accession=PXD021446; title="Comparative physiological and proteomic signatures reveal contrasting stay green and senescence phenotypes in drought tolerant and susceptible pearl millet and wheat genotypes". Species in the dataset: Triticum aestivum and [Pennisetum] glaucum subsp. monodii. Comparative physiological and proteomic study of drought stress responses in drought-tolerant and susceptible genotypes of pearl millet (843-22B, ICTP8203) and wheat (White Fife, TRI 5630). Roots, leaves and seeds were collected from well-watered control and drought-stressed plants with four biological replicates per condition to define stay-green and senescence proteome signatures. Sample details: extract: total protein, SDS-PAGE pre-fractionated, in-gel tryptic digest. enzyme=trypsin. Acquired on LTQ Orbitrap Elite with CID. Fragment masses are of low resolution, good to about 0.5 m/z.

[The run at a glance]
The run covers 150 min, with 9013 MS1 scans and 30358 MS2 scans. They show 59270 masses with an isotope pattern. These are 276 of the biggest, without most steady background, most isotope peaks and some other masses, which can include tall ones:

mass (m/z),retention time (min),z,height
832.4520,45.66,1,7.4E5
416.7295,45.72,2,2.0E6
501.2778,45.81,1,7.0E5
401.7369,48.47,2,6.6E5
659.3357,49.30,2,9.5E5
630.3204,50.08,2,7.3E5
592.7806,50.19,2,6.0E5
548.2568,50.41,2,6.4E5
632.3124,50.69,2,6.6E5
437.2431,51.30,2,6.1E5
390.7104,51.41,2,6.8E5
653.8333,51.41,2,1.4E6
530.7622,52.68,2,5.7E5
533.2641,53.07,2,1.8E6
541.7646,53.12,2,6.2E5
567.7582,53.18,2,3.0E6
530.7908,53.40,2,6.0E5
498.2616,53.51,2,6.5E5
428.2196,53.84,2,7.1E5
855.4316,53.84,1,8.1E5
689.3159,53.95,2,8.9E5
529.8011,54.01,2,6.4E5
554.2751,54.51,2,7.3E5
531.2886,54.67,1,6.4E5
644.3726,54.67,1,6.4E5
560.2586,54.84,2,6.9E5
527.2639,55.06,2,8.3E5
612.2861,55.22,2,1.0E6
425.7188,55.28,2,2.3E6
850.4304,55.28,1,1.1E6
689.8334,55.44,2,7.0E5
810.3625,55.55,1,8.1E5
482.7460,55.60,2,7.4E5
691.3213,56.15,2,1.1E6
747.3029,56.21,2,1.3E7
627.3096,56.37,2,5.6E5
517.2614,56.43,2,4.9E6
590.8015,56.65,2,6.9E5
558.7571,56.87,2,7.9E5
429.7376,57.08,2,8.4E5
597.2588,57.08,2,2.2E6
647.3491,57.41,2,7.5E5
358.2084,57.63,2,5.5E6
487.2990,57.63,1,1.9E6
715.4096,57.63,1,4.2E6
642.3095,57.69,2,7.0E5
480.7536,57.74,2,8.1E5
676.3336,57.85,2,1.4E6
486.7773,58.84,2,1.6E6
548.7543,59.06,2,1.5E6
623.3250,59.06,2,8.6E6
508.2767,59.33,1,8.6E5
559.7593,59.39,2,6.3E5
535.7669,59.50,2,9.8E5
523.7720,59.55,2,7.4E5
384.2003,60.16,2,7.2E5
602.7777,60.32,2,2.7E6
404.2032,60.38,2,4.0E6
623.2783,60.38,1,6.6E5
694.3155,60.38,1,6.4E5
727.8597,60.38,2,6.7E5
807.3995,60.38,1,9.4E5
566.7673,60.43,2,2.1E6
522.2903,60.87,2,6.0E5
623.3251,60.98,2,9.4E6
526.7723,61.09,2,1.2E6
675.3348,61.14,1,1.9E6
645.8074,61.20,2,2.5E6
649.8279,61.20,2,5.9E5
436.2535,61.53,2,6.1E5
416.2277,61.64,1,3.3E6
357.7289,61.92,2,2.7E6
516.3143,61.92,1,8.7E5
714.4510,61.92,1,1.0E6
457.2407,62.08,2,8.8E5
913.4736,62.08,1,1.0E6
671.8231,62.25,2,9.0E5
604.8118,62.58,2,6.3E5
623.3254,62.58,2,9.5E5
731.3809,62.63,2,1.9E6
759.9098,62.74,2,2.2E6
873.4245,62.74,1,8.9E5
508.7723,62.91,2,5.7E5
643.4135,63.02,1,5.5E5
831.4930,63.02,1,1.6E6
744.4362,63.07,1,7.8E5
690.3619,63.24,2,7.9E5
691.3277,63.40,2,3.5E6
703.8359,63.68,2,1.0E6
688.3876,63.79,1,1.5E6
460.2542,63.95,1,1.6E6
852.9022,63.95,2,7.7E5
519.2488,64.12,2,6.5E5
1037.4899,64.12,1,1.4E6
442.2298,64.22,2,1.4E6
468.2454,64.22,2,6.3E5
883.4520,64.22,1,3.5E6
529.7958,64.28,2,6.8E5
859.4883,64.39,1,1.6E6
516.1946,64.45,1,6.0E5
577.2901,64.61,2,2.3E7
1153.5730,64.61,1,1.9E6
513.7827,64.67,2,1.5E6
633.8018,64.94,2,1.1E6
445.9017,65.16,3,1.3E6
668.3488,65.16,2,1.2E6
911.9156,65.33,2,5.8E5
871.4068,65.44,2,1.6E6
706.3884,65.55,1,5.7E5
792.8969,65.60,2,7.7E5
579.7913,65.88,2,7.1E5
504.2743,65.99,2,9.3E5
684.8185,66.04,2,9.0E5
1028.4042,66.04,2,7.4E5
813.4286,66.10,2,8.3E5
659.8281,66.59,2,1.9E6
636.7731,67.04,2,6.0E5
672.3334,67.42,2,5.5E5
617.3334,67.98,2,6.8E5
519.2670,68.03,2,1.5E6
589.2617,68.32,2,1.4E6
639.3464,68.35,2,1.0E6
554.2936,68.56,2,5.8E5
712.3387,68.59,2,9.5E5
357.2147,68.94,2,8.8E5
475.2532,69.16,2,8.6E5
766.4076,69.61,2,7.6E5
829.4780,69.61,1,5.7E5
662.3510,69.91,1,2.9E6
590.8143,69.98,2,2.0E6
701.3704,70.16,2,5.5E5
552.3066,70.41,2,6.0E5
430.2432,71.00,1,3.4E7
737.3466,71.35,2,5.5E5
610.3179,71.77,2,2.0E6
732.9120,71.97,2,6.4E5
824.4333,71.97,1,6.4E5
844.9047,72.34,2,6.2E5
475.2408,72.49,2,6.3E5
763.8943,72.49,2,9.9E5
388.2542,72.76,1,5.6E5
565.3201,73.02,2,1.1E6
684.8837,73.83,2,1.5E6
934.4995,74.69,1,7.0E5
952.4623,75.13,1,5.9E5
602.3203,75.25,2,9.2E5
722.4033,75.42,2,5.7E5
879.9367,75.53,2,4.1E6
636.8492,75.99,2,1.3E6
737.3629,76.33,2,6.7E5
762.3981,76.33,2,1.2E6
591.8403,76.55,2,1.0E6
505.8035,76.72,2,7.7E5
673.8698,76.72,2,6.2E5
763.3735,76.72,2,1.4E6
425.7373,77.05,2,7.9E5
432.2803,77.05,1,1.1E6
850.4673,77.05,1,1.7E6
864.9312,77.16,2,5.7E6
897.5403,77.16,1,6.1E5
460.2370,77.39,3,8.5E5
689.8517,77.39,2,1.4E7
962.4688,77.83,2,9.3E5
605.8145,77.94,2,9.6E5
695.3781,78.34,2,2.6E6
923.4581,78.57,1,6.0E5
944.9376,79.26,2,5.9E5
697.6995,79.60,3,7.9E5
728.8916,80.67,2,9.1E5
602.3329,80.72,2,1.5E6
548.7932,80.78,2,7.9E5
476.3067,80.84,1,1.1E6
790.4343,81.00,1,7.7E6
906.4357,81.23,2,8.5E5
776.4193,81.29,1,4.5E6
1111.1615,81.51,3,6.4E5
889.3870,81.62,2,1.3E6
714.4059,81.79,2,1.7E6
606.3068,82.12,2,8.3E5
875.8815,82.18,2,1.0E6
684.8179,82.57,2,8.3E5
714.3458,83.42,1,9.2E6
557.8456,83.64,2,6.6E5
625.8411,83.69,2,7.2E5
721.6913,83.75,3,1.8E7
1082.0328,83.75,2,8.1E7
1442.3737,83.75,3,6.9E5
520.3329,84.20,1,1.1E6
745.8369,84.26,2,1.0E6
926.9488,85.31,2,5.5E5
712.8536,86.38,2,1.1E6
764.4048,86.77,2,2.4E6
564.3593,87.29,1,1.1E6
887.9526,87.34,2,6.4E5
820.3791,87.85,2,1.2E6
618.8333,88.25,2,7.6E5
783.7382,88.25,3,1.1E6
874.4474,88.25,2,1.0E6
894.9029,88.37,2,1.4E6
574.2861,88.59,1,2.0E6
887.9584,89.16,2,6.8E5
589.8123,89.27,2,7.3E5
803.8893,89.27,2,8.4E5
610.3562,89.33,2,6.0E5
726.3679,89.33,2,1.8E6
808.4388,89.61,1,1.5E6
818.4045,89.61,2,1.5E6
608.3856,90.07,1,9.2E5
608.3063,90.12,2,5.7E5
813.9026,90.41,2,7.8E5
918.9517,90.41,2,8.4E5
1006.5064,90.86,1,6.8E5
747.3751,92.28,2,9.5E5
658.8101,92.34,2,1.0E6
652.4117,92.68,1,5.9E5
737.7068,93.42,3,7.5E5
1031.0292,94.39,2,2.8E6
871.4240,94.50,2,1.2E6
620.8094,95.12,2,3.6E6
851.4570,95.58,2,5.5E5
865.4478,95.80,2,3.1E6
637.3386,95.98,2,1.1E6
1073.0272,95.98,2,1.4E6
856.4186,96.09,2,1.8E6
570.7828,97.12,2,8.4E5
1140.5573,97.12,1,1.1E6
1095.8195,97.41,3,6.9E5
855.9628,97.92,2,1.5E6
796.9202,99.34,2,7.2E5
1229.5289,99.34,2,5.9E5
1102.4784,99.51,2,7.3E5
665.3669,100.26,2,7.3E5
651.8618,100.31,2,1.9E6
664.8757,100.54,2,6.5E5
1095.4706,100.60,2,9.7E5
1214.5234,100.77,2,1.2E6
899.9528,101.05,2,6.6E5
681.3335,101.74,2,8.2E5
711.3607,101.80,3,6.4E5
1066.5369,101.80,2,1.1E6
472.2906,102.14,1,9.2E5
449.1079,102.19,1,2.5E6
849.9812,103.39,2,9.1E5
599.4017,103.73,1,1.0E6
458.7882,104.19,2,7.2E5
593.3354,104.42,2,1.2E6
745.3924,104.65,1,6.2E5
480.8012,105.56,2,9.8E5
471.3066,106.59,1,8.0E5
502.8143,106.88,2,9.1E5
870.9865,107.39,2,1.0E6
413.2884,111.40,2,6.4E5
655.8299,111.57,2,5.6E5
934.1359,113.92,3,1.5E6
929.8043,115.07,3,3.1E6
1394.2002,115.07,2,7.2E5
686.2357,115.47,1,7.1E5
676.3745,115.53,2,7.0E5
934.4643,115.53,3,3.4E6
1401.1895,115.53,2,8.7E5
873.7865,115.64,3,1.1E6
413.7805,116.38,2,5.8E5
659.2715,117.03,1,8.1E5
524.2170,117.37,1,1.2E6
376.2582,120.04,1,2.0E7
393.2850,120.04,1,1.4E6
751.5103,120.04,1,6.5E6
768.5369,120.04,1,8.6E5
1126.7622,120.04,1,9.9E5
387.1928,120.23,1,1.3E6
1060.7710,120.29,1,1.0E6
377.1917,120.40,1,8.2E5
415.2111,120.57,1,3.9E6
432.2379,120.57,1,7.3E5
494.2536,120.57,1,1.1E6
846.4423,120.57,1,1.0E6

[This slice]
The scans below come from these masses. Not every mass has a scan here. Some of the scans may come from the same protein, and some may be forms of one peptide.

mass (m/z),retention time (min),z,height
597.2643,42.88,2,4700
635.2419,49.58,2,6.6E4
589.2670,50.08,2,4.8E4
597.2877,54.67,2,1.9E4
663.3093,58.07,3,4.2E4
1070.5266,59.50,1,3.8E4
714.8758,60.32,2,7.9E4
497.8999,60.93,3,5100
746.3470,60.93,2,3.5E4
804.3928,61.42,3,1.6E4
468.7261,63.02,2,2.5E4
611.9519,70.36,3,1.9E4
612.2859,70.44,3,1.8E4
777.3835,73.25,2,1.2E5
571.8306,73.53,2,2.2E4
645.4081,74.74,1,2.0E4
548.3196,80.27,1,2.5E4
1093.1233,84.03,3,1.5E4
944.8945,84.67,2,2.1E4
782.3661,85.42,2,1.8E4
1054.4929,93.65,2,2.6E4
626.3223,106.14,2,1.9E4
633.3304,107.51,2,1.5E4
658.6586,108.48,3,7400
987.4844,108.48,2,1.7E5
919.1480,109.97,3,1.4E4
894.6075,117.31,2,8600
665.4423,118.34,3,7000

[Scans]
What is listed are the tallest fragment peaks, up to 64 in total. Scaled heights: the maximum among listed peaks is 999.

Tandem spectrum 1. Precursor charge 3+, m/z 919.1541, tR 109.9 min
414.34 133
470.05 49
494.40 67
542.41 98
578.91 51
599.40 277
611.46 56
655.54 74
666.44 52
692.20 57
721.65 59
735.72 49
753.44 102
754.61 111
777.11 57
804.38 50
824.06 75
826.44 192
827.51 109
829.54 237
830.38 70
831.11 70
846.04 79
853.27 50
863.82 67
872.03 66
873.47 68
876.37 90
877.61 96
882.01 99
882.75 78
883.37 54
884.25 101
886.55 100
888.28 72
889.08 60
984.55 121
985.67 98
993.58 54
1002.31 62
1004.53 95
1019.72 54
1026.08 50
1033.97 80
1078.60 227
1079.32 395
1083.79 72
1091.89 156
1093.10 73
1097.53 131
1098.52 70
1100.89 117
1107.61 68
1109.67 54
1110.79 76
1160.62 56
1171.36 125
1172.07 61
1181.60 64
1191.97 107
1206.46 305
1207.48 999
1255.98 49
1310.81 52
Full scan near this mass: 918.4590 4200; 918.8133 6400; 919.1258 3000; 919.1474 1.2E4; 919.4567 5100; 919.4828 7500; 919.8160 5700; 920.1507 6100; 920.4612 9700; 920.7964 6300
Best hit: ASVDPALVQEVFMGNVLSANLGQAPAR via the M+1 peak, probability 85%; ASVDPALVQEVFMGN(deam)VLSANLGQAPAR, probability 5%
Deamidation and a 13C precursor both add about 1 Da.
Protein: Uncharacterized protein (LOC123068180, W5CVJ9, Triticum aestivum)
Annotation for the leading candidate: 414.34 y4, 542.41 y5, 599.40 y6, 753.44 b8, 826.44 y8, 827.51 y8 13C, 829.54 b16²⁺, 984.55 y10, 1078.60 b21²⁺, 1097.53 y11, 1098.52 y11 13C, 1109.67 b11, 1171.36 b23²⁺, 1191.97 y23²⁺, 1206.46 b24²⁺, 1310.81 y13

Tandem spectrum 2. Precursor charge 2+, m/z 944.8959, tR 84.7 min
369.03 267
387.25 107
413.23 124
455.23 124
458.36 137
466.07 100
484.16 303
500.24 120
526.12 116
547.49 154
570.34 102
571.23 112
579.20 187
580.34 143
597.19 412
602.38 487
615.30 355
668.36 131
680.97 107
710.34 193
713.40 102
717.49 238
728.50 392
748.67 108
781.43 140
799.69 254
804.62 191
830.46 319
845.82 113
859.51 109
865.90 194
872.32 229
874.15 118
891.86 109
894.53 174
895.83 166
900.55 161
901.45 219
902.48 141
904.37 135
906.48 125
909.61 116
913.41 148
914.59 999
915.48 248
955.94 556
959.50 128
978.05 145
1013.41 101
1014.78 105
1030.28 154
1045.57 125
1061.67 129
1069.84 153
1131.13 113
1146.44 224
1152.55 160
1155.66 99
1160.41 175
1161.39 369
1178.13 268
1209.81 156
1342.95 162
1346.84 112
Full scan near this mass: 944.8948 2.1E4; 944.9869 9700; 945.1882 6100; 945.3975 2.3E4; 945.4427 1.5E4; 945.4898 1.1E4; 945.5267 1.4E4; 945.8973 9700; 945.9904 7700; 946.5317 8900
Best hit: no confident match

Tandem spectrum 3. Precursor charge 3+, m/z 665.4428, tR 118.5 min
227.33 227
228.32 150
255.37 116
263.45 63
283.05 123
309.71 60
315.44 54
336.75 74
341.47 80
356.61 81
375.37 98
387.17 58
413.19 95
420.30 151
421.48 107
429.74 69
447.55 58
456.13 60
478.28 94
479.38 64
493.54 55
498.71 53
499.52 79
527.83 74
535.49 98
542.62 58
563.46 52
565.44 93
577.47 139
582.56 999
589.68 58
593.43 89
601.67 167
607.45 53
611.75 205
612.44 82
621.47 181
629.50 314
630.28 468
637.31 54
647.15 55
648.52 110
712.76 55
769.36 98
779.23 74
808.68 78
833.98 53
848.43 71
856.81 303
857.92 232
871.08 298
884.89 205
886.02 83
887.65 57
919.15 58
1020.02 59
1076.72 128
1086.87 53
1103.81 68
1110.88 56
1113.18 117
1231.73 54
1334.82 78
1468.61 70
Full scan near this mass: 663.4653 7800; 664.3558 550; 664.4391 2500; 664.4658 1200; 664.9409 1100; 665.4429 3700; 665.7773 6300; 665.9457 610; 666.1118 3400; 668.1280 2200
Best hit: not identified

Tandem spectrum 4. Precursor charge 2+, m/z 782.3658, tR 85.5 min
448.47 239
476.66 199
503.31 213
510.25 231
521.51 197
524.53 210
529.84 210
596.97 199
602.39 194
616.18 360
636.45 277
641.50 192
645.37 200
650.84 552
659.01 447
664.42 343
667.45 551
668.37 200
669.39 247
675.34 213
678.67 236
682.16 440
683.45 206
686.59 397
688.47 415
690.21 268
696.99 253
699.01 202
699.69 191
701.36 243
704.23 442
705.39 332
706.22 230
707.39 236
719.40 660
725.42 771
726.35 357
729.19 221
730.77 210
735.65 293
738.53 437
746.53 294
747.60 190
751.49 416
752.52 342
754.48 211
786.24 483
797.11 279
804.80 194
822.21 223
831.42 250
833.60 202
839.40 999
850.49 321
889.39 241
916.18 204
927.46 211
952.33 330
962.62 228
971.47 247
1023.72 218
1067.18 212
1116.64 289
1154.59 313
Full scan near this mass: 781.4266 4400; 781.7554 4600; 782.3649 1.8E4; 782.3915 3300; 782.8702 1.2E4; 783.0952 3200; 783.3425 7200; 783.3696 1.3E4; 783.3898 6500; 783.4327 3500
Best hit: VFYSDLNGFQMSR, probability 99%
Protein: Alpha-mannosidase (CFC21_102024, A0A9R1M4G0, Triticum aestivum)
Annotation: 503.31 y4-H2O, 668.37 y5, 707.39 b6-H2O or y6-H2O, 725.42 y6, 726.35 y6 13C, 839.40 y7, 952.33 y8, 1154.59 y10

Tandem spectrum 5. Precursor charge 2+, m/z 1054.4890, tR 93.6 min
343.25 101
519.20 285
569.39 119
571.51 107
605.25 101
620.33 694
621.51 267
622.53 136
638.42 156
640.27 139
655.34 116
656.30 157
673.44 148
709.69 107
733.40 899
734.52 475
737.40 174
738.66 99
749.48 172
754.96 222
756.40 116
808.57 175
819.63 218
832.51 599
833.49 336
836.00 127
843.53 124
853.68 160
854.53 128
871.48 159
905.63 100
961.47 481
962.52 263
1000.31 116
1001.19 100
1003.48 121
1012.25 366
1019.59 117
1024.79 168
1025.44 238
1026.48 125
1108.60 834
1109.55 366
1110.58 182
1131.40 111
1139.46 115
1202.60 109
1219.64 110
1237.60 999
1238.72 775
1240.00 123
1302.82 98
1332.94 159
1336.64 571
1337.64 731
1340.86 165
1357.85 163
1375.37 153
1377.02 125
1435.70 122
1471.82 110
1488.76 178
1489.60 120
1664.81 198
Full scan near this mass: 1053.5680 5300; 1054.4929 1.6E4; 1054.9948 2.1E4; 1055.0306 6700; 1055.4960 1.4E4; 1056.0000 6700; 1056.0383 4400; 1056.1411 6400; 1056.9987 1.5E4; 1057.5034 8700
Best hit: SLNENDVVEFEVITGDDGR, probability 99%
Protein: Uncharacterized protein (A0A3B5Y1S1, Triticum aestivum)
Annotation: 519.20 y5, 620.33 y6, 621.51 y6 13C, 655.34 b6-H2O, 656.30 b6-NH3, 673.44 b6, 733.40 y7, 734.52 y7 13C, 832.51 y8, 833.49 y8 13C, 843.53 a8, 871.48 b8, 961.47 y9, 962.52 y9 13C, 1108.60 y10, 1109.55 y10 13C, 1219.64 y11-H2O, 1237.60 y11, 1238.72 y11 13C, 1336.64 y12, 1435.70 y13, 1471.82 b13-NH3, 1488.76 b13, 1489.60 b13 13C, 1664.81 y15

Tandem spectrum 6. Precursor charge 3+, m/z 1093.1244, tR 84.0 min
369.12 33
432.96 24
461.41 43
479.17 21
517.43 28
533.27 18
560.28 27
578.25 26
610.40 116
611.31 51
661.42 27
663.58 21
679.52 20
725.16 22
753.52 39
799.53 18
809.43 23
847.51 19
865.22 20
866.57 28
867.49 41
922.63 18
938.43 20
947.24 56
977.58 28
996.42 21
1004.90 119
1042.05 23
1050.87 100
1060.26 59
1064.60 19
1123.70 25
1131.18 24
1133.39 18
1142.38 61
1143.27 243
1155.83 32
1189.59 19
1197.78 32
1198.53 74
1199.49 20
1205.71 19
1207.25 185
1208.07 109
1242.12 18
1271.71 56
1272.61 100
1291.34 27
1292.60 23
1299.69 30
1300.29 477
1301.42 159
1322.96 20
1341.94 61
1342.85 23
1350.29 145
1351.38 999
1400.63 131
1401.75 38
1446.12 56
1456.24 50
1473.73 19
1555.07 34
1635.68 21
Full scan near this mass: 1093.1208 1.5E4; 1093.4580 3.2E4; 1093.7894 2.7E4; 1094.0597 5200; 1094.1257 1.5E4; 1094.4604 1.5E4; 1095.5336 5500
Best hit: ESDFVTGEEFEDEEEGEDHAEAADGLAPPR, probability 99%
Protein: Cohesin subunit SA-3 (CFC21_052385, A0A9R1G9V9, Triticum aestivum)
Annotation: 369.12 y3, 479.17 b4, 560.28 b5-H2O, 578.25 b5, 610.40 y6, 611.31 y6 13C, 661.42 b6-H2O, 753.52 y15²⁺, 867.49 y9, 947.24 y18²⁺, 996.42 y10, 1004.90 y19²⁺, 1142.38 y21²⁺, 1207.25 y22²⁺, 1271.71 y23²⁺, 1300.29 y24²⁺, 1350.29 y25²⁺, 1446.12 b27-H2O²⁺

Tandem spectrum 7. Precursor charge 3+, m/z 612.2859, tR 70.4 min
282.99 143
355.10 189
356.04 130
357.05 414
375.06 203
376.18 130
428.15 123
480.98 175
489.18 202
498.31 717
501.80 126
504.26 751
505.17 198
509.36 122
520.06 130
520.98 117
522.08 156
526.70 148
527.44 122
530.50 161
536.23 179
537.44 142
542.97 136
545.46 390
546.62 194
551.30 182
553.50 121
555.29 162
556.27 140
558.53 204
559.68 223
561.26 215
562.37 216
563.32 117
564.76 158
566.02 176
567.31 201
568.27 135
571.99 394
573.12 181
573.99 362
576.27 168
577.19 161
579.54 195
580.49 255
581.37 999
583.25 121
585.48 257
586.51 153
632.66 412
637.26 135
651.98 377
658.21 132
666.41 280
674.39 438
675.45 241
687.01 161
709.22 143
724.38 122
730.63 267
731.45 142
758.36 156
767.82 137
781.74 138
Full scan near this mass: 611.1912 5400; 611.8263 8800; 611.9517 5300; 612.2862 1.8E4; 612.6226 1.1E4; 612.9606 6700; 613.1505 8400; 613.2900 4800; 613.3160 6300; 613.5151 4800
Best hit: unknown

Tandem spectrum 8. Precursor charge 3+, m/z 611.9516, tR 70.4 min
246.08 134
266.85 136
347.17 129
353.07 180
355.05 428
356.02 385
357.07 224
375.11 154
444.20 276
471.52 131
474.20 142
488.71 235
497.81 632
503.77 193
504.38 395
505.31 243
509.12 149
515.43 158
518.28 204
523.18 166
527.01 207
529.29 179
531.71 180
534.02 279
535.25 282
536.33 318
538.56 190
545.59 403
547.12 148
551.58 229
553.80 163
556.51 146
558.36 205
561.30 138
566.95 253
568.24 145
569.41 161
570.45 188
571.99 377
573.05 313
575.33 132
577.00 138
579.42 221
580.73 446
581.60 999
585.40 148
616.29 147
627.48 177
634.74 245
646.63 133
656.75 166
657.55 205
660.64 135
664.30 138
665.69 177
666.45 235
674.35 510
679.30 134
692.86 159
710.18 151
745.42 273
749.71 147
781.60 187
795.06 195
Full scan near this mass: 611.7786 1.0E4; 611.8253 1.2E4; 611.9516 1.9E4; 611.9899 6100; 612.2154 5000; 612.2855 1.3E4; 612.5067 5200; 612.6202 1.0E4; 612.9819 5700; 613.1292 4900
Best hit: THLYGWESDAAVEEAR, probability 99%
Protein: cysteine desulfurase (LOC123121291, A0A3B6LLB2, Triticum aestivum)
Annotation: 246.08 y2, 375.11 y3, 474.20 y9²⁺, 504.38 y4, 536.33 b9-H2O²⁺, 545.59 b9²⁺, 580.73 b10²⁺, 616.29 b11²⁺, 660.64 y12²⁺, 674.35 y6, 745.42 y7, 795.06 b14²⁺

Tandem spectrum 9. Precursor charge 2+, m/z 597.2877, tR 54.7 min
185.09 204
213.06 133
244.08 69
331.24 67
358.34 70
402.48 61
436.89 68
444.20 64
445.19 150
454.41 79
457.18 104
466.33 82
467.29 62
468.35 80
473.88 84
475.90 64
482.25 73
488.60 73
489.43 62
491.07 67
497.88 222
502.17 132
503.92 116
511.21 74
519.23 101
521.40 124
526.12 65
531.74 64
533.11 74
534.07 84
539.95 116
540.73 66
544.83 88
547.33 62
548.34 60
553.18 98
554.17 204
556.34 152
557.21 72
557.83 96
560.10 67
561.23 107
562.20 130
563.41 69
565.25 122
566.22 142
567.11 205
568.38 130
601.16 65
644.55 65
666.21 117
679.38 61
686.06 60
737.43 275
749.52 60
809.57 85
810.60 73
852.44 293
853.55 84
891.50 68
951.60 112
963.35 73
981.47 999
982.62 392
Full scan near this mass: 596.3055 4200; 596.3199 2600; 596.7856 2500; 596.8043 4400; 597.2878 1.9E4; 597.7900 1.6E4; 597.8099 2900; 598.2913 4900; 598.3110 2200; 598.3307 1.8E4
Best hit: LVEDYESNPK, probability 99%
Protein: Cohesin subunit SA-3 (CFC21_052385, A0A9R1G9V9, Triticum aestivum)
Annotation: 185.09 a2, 213.06 b2, 244.08 y2, 358.34 y3, 445.19 y4, 457.18 b4, 556.34 y5-H2O, 737.43 y6, 749.52 b6, 852.44 y7, 853.55 y7 13C, 963.35 y8-H2O, 981.47 y8, 982.62 y8 13C

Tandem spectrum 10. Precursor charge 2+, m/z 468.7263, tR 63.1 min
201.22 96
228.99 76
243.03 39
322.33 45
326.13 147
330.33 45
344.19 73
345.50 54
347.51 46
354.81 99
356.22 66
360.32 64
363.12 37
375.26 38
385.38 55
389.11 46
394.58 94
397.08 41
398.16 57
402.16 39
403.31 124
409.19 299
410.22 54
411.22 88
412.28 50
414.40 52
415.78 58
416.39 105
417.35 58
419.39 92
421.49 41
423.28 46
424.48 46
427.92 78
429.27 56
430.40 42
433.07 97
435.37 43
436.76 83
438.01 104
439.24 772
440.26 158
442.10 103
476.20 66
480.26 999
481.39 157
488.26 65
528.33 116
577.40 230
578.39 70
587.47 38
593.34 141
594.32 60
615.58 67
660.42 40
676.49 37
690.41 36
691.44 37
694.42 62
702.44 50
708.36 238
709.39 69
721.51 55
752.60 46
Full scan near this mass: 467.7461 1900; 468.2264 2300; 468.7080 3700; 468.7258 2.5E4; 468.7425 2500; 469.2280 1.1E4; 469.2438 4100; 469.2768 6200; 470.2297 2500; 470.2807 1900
Best hit: (ac)-AETIASM(ox)R, probability 99%
Protein: Cohesin subunit SA-3 (CFC21_052385, A0A9R1G9V9, Triticum aestivum)
Annotation: 243.03 b2, 322.33 y2, 326.13 b3-H2O, 344.19 b3, 409.19 y3, 410.22 y3 13C, 429.27 a4, 439.24 b4-H2O, 440.26 b4-H2O 13C, 480.26 y4, 481.39 y4 13C, 528.33 b5, 593.34 y5, 594.32 y5 13C, 694.42 y6

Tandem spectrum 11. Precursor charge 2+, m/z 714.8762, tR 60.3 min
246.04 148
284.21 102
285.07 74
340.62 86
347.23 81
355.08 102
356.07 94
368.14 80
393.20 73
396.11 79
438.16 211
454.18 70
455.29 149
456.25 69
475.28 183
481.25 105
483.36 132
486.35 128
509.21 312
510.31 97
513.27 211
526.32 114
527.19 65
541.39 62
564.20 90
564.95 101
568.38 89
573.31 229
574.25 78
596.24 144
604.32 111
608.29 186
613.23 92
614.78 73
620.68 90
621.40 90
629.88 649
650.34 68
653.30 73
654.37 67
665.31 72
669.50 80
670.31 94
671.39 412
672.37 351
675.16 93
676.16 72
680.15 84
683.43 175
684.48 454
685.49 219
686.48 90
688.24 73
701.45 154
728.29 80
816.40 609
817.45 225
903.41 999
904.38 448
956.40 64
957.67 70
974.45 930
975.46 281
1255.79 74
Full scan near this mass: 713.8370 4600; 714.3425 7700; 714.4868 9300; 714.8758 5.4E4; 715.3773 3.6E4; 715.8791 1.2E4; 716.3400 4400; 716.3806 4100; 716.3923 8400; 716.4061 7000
Best hit: GIIK(carb)ASDPEQTAR, probability 90%
Protein: Uridine 5'-monophosphate synthase (LOC123072523, A0A9R1FQX6, Triticum aestivum)
Annotation: 246.04 y2, 284.21 b3, 347.23 y3, 455.29 b4, 475.28 y4, 526.32 b5, 573.31 y10²⁺, 596.24 b6-NH3, 604.32 y5, 613.23 b6, 629.88 y11²⁺, 701.45 y6, 728.29 b7, 816.40 y7, 817.45 y7 13C, 903.41 y8, 904.38 y8 13C, 956.40 y9-H2O, 974.45 y9, 975.46 y9 13C

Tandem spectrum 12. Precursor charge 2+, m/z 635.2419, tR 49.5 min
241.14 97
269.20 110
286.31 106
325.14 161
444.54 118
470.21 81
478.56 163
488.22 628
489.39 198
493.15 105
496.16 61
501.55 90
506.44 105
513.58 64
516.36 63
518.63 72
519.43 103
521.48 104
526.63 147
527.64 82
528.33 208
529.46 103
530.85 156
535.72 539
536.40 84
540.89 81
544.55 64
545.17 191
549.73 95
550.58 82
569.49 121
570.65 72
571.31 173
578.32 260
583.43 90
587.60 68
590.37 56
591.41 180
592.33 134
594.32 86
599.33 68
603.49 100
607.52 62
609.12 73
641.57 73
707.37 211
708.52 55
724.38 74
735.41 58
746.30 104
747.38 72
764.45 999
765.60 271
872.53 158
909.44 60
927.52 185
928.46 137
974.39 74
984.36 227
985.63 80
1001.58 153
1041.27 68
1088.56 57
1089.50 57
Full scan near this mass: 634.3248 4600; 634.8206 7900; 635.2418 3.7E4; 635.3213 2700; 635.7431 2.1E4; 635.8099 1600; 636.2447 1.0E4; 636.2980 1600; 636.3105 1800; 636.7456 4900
Best hit: GGGGGGYGGDHESY, probability 99%
Protein: a variant or close relative of RRM domain-containing protein (CFC21_049381, A0A9R1G1R9, Triticum aestivum)
Annotation: 269.20 y2, 286.31 b5, 325.14 b6-H2O, 488.22 b7-H2O, 489.39 b7-H2O 13C, 493.15 y9²⁺, 506.44 b7, 521.48 y10²⁺, 578.32 y12²⁺, 707.37 y6, 708.52 y6 13C, 735.41 b10, 764.45 y7, 765.60 y7 13C, 872.53 b11, 909.44 y8-H2O, 927.52 y8, 928.46 y8 13C, 984.36 y9, 1001.58 b12, 1088.56 b13

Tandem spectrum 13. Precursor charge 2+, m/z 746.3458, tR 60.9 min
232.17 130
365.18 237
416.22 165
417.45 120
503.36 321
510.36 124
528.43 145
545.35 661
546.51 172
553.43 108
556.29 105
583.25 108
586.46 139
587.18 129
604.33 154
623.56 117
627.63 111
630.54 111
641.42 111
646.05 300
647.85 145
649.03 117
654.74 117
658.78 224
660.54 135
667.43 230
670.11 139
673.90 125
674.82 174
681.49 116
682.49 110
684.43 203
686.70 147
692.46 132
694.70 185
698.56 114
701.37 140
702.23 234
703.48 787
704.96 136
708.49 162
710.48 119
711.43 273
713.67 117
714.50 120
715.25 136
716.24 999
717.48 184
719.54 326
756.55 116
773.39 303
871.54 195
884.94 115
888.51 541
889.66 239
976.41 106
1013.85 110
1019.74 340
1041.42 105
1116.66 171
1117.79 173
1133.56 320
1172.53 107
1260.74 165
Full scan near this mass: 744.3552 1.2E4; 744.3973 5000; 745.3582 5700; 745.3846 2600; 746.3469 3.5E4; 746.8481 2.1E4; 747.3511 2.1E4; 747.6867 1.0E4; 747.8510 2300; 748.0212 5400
Best hit: SAAENMDGK(carb)ELAGR, probability 90%
Protein: RRM domain-containing protein (CFC21_049381, A0A9R1G1R9, Triticum aestivum)
Annotation: 232.17 y2, 416.22 y4, 510.36 y9²⁺, 545.35 y5, 546.51 y5 13C, 587.18 b6-NH3, 604.33 b6, 667.43 y12²⁺, 701.37 b7-H2O, 702.23 b7-NH3, 716.24 y6, 719.54 b7, 773.39 y7, 888.51 y8, 889.66 y8 13C, 1019.74 y9, 1133.56 y10, 1172.53 b11-NH3, 1260.74 b12

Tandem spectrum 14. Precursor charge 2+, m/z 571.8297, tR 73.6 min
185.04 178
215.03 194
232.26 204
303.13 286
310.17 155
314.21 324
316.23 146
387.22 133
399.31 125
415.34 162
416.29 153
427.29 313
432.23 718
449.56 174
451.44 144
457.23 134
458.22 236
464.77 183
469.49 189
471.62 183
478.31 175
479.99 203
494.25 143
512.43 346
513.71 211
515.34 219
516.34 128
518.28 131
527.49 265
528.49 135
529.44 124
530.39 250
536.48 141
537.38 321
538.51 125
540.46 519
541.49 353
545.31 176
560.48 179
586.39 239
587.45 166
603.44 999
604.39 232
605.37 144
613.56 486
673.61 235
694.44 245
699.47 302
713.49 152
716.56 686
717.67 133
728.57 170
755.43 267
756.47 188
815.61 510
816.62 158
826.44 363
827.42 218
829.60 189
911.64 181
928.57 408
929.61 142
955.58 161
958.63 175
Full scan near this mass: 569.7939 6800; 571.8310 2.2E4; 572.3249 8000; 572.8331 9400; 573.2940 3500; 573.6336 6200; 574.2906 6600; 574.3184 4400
Best hit: LAELLK(carb)EAGR, probability 90%
Protein: MalT-like TPR region domain-containing protein (CFC21_081603, A0A9R1I435, Triticum aestivum)
Annotation: 185.04 b2, 232.26 y2, 303.13 y3, 314.21 b3, 399.31 a4, 415.34 y7²⁺ or y4-NH3, 427.29 b4, 432.23 y4, 479.99 y8²⁺, 515.34 y9²⁺, 540.46 b5, 603.44 y5, 604.39 y5 13C, 694.44 b6-NH3, 716.56 y6, 717.67 y6 13C, 829.60 y7, 911.64 b8, 958.63 y8

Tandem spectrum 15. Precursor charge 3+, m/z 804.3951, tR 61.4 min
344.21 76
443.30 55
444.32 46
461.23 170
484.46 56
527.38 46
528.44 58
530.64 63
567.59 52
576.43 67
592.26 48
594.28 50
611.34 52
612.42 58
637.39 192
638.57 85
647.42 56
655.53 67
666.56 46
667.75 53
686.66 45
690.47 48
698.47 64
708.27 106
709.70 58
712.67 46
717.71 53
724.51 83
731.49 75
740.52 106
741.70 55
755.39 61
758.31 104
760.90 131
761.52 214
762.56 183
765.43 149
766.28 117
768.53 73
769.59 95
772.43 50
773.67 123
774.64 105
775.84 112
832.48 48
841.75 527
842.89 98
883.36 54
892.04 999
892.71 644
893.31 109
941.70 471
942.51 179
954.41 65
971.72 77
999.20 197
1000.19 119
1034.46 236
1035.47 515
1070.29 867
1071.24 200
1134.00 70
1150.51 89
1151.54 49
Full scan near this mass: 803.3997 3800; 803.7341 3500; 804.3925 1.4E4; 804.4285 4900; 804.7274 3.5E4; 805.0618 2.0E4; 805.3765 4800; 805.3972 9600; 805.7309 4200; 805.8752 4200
Best hit: TK(carb)AADVTAPGGGALAGGSRPGDGGGDR, probability 30%; (carb)-TKAADVTAPGGGALAGGSRPGDGGGDR, probability 5%
Same sequence; the site is what is uncertain.
Protein: Uncharacterized protein (A0A3B5Y1S1, Triticum aestivum), if the peptide is right
Annotation for the leading candidate: 344.21 b3, 461.23 y5, 576.43 y6, 611.34 b6-H2O, 841.75 y20²⁺ or b19²⁺, 892.04 y21²⁺, 941.70 y22²⁺, 999.20 y23²⁺, 1034.46 y24²⁺, 1070.29 y25²⁺

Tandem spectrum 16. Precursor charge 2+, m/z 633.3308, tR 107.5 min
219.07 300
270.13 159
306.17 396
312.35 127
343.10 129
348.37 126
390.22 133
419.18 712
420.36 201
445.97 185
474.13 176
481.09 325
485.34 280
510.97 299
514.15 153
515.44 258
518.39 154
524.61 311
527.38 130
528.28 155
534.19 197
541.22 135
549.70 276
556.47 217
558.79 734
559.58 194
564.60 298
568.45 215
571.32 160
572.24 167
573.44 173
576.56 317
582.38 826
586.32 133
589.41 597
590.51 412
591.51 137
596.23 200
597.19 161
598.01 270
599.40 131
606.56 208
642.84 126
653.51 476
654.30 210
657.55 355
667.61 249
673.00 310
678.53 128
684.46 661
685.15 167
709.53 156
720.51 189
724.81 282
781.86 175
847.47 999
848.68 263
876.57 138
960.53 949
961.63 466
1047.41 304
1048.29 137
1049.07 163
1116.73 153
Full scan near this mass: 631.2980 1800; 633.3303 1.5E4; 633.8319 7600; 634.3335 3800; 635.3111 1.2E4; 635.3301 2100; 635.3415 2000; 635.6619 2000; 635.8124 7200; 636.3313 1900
Best hit: IQGWQAYLSSL, probability 99%
Protein: a variant or close relative of Uridine 5'-monophosphate synthase (LOC123072523, A0A9R1FQX6, Triticum aestivum)
Annotation: 219.07 y2, 306.17 y3, 419.18 y4, 420.36 y4 13C, 485.34 b4, 582.38 y5, 596.23 b5-NH3, 653.51 y6, 684.46 b6, 847.47 b7, 960.53 b8, 961.63 b8 13C, 1047.41 b9, 1048.29 b9 13C, 1116.73 b10-H2O

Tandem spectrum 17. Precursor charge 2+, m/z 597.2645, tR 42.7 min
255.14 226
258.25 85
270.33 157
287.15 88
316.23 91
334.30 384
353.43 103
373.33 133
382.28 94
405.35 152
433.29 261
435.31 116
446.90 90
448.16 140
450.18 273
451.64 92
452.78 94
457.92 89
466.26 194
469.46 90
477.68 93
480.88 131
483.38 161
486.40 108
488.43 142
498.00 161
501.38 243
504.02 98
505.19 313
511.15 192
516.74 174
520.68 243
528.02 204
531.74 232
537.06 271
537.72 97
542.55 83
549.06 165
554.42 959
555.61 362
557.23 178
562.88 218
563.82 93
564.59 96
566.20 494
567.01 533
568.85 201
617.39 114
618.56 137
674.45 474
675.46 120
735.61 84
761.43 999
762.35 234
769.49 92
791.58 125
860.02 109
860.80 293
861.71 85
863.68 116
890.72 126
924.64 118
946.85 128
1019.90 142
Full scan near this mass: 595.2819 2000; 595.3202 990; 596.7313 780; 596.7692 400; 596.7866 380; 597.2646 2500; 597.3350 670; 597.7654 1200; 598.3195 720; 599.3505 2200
Best hit: DAM(ox)VSGEGGGAAR, probability 99%
Protein: MalT-like TPR region domain-containing protein (CFC21_081603, A0A9R1I435, Triticum aestivum)
Annotation: 316.23 b3-H2O, 334.30 b3, 405.35 a4, 433.29 b4, 488.43 y6, 617.39 y7, 674.45 y8, 675.46 y8 13C, 761.43 y9, 762.35 y9 13C

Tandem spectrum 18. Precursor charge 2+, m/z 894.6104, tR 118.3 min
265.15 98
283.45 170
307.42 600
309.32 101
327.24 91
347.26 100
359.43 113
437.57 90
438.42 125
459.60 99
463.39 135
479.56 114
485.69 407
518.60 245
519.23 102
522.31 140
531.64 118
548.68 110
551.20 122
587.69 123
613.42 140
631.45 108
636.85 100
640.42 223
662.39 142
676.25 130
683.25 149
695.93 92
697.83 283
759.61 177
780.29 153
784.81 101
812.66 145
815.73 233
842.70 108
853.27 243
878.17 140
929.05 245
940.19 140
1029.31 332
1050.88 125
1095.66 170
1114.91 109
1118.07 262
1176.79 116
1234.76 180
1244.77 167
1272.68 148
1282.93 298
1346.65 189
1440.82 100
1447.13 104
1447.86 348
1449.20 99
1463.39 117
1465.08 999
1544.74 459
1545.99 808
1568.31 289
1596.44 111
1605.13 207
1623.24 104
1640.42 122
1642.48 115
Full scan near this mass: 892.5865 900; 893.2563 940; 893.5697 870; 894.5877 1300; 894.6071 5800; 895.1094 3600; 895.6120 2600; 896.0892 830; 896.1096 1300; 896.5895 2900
Best hit: unidentified

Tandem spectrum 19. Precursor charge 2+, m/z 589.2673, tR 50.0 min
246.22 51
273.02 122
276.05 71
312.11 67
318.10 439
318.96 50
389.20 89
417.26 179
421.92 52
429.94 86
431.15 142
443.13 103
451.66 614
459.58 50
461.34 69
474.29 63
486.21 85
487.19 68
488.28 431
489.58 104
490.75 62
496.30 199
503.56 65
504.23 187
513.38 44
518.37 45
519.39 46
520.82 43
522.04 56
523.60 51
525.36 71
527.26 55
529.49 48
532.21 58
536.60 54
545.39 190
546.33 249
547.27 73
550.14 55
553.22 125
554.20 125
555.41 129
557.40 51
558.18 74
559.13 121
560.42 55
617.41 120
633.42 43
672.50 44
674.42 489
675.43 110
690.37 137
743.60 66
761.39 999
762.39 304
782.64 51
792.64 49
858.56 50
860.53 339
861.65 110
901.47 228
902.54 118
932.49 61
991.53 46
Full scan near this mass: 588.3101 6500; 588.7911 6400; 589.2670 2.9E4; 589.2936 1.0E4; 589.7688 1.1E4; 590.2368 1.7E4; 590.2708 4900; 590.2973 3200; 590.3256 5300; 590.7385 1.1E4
Relative to scan 17, this peptide measures about 15.99 Da lighter. Shared peaks include that scan's y6, y7, y8 and y9. Moved by the same mass: that scan's b3 to 318.10, b4 to 417.26.
Best hit: DAMVSGEGGGAAR, probability 99%
Protein: MalT-like TPR region domain-containing protein (CFC21_081603, A0A9R1I435, Triticum aestivum)
Annotation: 246.22 y2, 318.10 b3, 389.20 a4, 417.26 b4, 486.21 b5-H2O, 488.28 y6, 496.30 y11²⁺, 504.23 b5, 617.41 y7, 674.42 y8, 675.43 y8 13C, 690.37 b7, 761.39 y9, 762.39 y9 13C, 860.53 y10, 861.65 y10 13C, 932.49 b11, 991.53 y11

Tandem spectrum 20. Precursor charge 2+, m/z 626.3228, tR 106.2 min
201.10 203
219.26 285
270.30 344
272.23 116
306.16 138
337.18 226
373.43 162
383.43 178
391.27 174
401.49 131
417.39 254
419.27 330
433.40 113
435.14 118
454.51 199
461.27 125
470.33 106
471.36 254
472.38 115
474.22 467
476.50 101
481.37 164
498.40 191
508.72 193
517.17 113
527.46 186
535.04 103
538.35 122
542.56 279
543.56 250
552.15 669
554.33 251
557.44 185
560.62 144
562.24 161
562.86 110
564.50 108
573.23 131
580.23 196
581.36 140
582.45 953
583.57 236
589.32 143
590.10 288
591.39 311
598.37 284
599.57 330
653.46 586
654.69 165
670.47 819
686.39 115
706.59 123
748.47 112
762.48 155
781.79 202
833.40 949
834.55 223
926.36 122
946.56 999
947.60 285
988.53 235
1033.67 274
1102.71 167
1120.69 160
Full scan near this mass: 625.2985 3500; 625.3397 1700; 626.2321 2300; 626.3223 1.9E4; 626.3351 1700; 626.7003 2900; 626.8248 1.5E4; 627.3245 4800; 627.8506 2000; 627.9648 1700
Best hit: VQGWQAYLSSL, probability 99%
Protein: Uridine 5'-monophosphate synthase (LOC123072523, A0A9R1FQX6, Triticum aestivum)
Annotation: 219.26 y2, 306.16 y3, 419.27 y4, 471.36 b4, 582.45 y5, 583.57 y5 13C, 599.57 b5, 653.46 y6, 670.47 b6, 833.40 b7, 834.55 b7 13C, 946.56 b8, 947.60 b8 13C, 1033.67 b9, 1102.71 b10-H2O, 1120.69 b10

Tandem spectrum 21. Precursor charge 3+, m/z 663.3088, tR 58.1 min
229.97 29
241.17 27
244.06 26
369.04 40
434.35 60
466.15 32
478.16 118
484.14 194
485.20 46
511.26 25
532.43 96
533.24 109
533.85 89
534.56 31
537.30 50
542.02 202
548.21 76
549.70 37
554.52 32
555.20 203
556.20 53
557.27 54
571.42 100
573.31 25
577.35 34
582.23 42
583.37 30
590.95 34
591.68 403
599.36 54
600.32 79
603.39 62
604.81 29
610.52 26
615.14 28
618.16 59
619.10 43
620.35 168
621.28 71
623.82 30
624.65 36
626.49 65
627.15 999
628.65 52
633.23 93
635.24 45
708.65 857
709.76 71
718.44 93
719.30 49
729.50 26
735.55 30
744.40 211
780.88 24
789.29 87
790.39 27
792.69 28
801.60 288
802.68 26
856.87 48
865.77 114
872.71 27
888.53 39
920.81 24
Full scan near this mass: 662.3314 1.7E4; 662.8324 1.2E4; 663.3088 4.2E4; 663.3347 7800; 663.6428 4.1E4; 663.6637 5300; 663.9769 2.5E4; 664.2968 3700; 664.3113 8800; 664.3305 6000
Best hit: EEQDAYAVQSNEHGIAAR, probability 99%
Protein: Uncharacterized protein (LOC123068180, W5CVJ9, Triticum aestivum)
Annotation: 478.16 y9²⁺, 484.14 b4-H2O, 533.24 y10-NH3²⁺ or y10-H2O²⁺, 542.02 y10²⁺, 555.20 b5-H2O, 573.31 b5, 591.68 y11²⁺, 620.35 y17³⁺, 627.15 y12²⁺, 708.65 y13²⁺, 789.29 b7-H2O, 790.39 b7-H2O 13C, 801.60 y15²⁺, 865.77 y16²⁺

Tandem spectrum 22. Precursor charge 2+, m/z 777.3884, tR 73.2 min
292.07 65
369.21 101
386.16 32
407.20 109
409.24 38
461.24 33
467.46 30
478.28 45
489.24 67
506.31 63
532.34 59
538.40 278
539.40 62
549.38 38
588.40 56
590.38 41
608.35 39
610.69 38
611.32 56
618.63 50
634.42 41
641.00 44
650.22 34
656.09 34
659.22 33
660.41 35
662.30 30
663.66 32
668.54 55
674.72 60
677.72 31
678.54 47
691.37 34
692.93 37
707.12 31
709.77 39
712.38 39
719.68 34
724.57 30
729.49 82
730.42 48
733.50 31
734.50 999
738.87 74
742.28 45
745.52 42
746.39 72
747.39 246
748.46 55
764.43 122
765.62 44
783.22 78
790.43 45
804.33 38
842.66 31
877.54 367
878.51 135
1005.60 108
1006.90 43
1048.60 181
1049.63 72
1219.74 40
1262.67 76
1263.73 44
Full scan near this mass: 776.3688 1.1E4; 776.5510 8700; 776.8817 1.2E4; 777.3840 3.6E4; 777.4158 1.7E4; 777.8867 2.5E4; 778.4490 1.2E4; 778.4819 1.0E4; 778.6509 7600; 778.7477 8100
Best hit: none found

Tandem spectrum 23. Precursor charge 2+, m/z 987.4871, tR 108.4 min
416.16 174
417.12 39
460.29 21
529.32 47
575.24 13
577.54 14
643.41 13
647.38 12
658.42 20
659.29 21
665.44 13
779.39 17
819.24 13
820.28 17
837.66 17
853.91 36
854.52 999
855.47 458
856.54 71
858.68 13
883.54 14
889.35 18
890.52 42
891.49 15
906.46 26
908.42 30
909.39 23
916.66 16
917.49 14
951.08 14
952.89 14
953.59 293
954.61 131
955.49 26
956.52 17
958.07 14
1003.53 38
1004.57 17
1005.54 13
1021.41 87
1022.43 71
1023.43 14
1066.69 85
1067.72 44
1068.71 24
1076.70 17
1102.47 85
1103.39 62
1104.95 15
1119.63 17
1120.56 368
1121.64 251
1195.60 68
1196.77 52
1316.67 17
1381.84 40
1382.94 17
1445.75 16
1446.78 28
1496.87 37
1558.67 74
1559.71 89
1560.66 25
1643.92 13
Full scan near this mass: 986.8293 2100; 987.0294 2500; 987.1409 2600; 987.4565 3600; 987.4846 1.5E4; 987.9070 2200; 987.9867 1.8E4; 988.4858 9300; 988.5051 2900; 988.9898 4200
Best hit: DSGAFDWEIVPVEIPSGR, probability 99%
Protein: Uncharacterized protein (LOC123068180, W5CVJ9, Triticum aestivum)
Annotation: 416.16 y4, 417.12 y4 13C, 460.29 b5-H2O, 529.32 y5, 658.42 y6, 854.52 y8, 855.47 y8 13C, 890.52 b8-H2O, 891.49 b8-H2O 13C, 908.42 b8, 953.59 y9, 954.61 y9 13C, 1003.53 b9-H2O, 1004.57 b9-H2O 13C, 1021.41 b9, 1022.43 b9 13C, 1066.69 y10, 1067.72 y10 13C, 1102.47 b10-H2O, 1103.39 b10-H2O 13C, 1120.56 b10, 1121.64 b10 13C, 1195.60 y11, 1196.77 y11 13C, 1316.67 b12, 1381.84 y12, 1382.94 y12 13C, 1445.75 b13, 1496.87 y13, 1558.67 b14, 1559.71 b14 13C

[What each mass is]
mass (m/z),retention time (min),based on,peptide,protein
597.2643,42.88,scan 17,DAM(ox)VSGEGGGAAR,MalT-like TPR region domain-containing protein (A0A9R1I435)
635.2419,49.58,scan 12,GGGGGGYGGDHESY,a variant or close relative of RRM domain-containing protein (A0A9R1G1R9)
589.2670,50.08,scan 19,DAMVSGEGGGAAR,MalT-like TPR region domain-containing protein (A0A9R1I435)
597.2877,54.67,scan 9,LVEDYESNPK,Cohesin subunit SA-3 (A0A9R1G9V9)
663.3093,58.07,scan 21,EEQDAYAVQSNEHGIAAR,Uncharacterized protein (W5CVJ9)
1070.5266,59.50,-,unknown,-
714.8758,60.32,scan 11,GIIK(carb)ASDPEQTAR,Uridine 5'-monophosphate synthase (A0A9R1FQX6)
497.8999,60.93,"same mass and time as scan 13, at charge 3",SAAENMDGK(carb)ELAGR,RRM domain-containing protein (A0A9R1G1R9)
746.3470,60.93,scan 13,SAAENMDGK(carb)ELAGR,RRM domain-containing protein (A0A9R1G1R9)
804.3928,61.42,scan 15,TK(carb)AADVTAPGGGALAGGSRPGDGGGDR (only a guess),"Uncharacterized protein (A0A3B5Y1S1), if the peptide is right"
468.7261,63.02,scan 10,(ac)-AETIASM(ox)R,Cohesin subunit SA-3 (A0A9R1G9V9)
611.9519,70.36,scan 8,THLYGWESDAAVEEAR,cysteine desulfurase (A0A3B6LLB2)
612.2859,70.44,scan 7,unknown,-
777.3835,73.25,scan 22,unknown,-
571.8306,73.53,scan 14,LAELLK(carb)EAGR,MalT-like TPR region domain-containing protein (A0A9R1I435)
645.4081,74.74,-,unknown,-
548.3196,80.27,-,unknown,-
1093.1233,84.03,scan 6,ESDFVTGEEFEDEEEGEDHAEAADGLAPPR,Cohesin subunit SA-3 (A0A9R1G9V9)
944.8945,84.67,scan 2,unknown,-
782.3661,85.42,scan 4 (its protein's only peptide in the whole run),VFYSDLNGFQMSR,Alpha-mannosidase (A0A9R1M4G0) (rests on one peptide)
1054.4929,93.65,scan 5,SLNENDVVEFEVITGDDGR,Uncharacterized protein (A0A3B5Y1S1)
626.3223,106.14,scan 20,VQGWQAYLSSL,Uridine 5'-monophosphate synthase (A0A9R1FQX6)
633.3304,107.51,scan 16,IQGWQAYLSSL,a variant or close relative of Uridine 5'-monophosphate synthase (A0A9R1FQX6)
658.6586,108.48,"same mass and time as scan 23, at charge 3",DSGAFDWEIVPVEIPSGR,Uncharacterized protein (W5CVJ9)
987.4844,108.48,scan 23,DSGAFDWEIVPVEIPSGR,Uncharacterized protein (W5CVJ9)
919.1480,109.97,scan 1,ASVDPALVQEVFMGNVLSANLGQAPAR via the M+1 peak,Uncharacterized protein (W5CVJ9)
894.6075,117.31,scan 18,unknown,-
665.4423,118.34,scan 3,unknown,-

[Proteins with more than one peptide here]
- Scans 1, 21 and 23: 3 peptides of Uncharacterized protein (LOC123068180, W5CVJ9, Triticum aestivum). These scans cover residues 56-82 and 188-223 of its 418 residues.
- Scans 6, 9 and 10: 3 peptides of Cohesin subunit SA-3 (CFC21_052385, A0A9R1G9V9, Triticum aestivum). These scans cover residues 2-9, 21-50 and 88-97 of its 1123 residues.
- Scans 11, 16 and 20: 3 peptides of Uridine 5'-monophosphate synthase (LOC123072523, A0A9R1FQX6, Triticum aestivum) or of its close relatives.
- Scans 12 and 13: 2 peptides of RRM domain-containing protein (CFC21_049381, A0A9R1G1R9, Triticum aestivum) or of its close relatives.
- Scans 14, 17 and 19: 2 peptides of MalT-like TPR region domain-containing protein (CFC21_081603, A0A9R1I435, Triticum aestivum). These scans cover residues 79-91 and 636-645 of its 684 residues.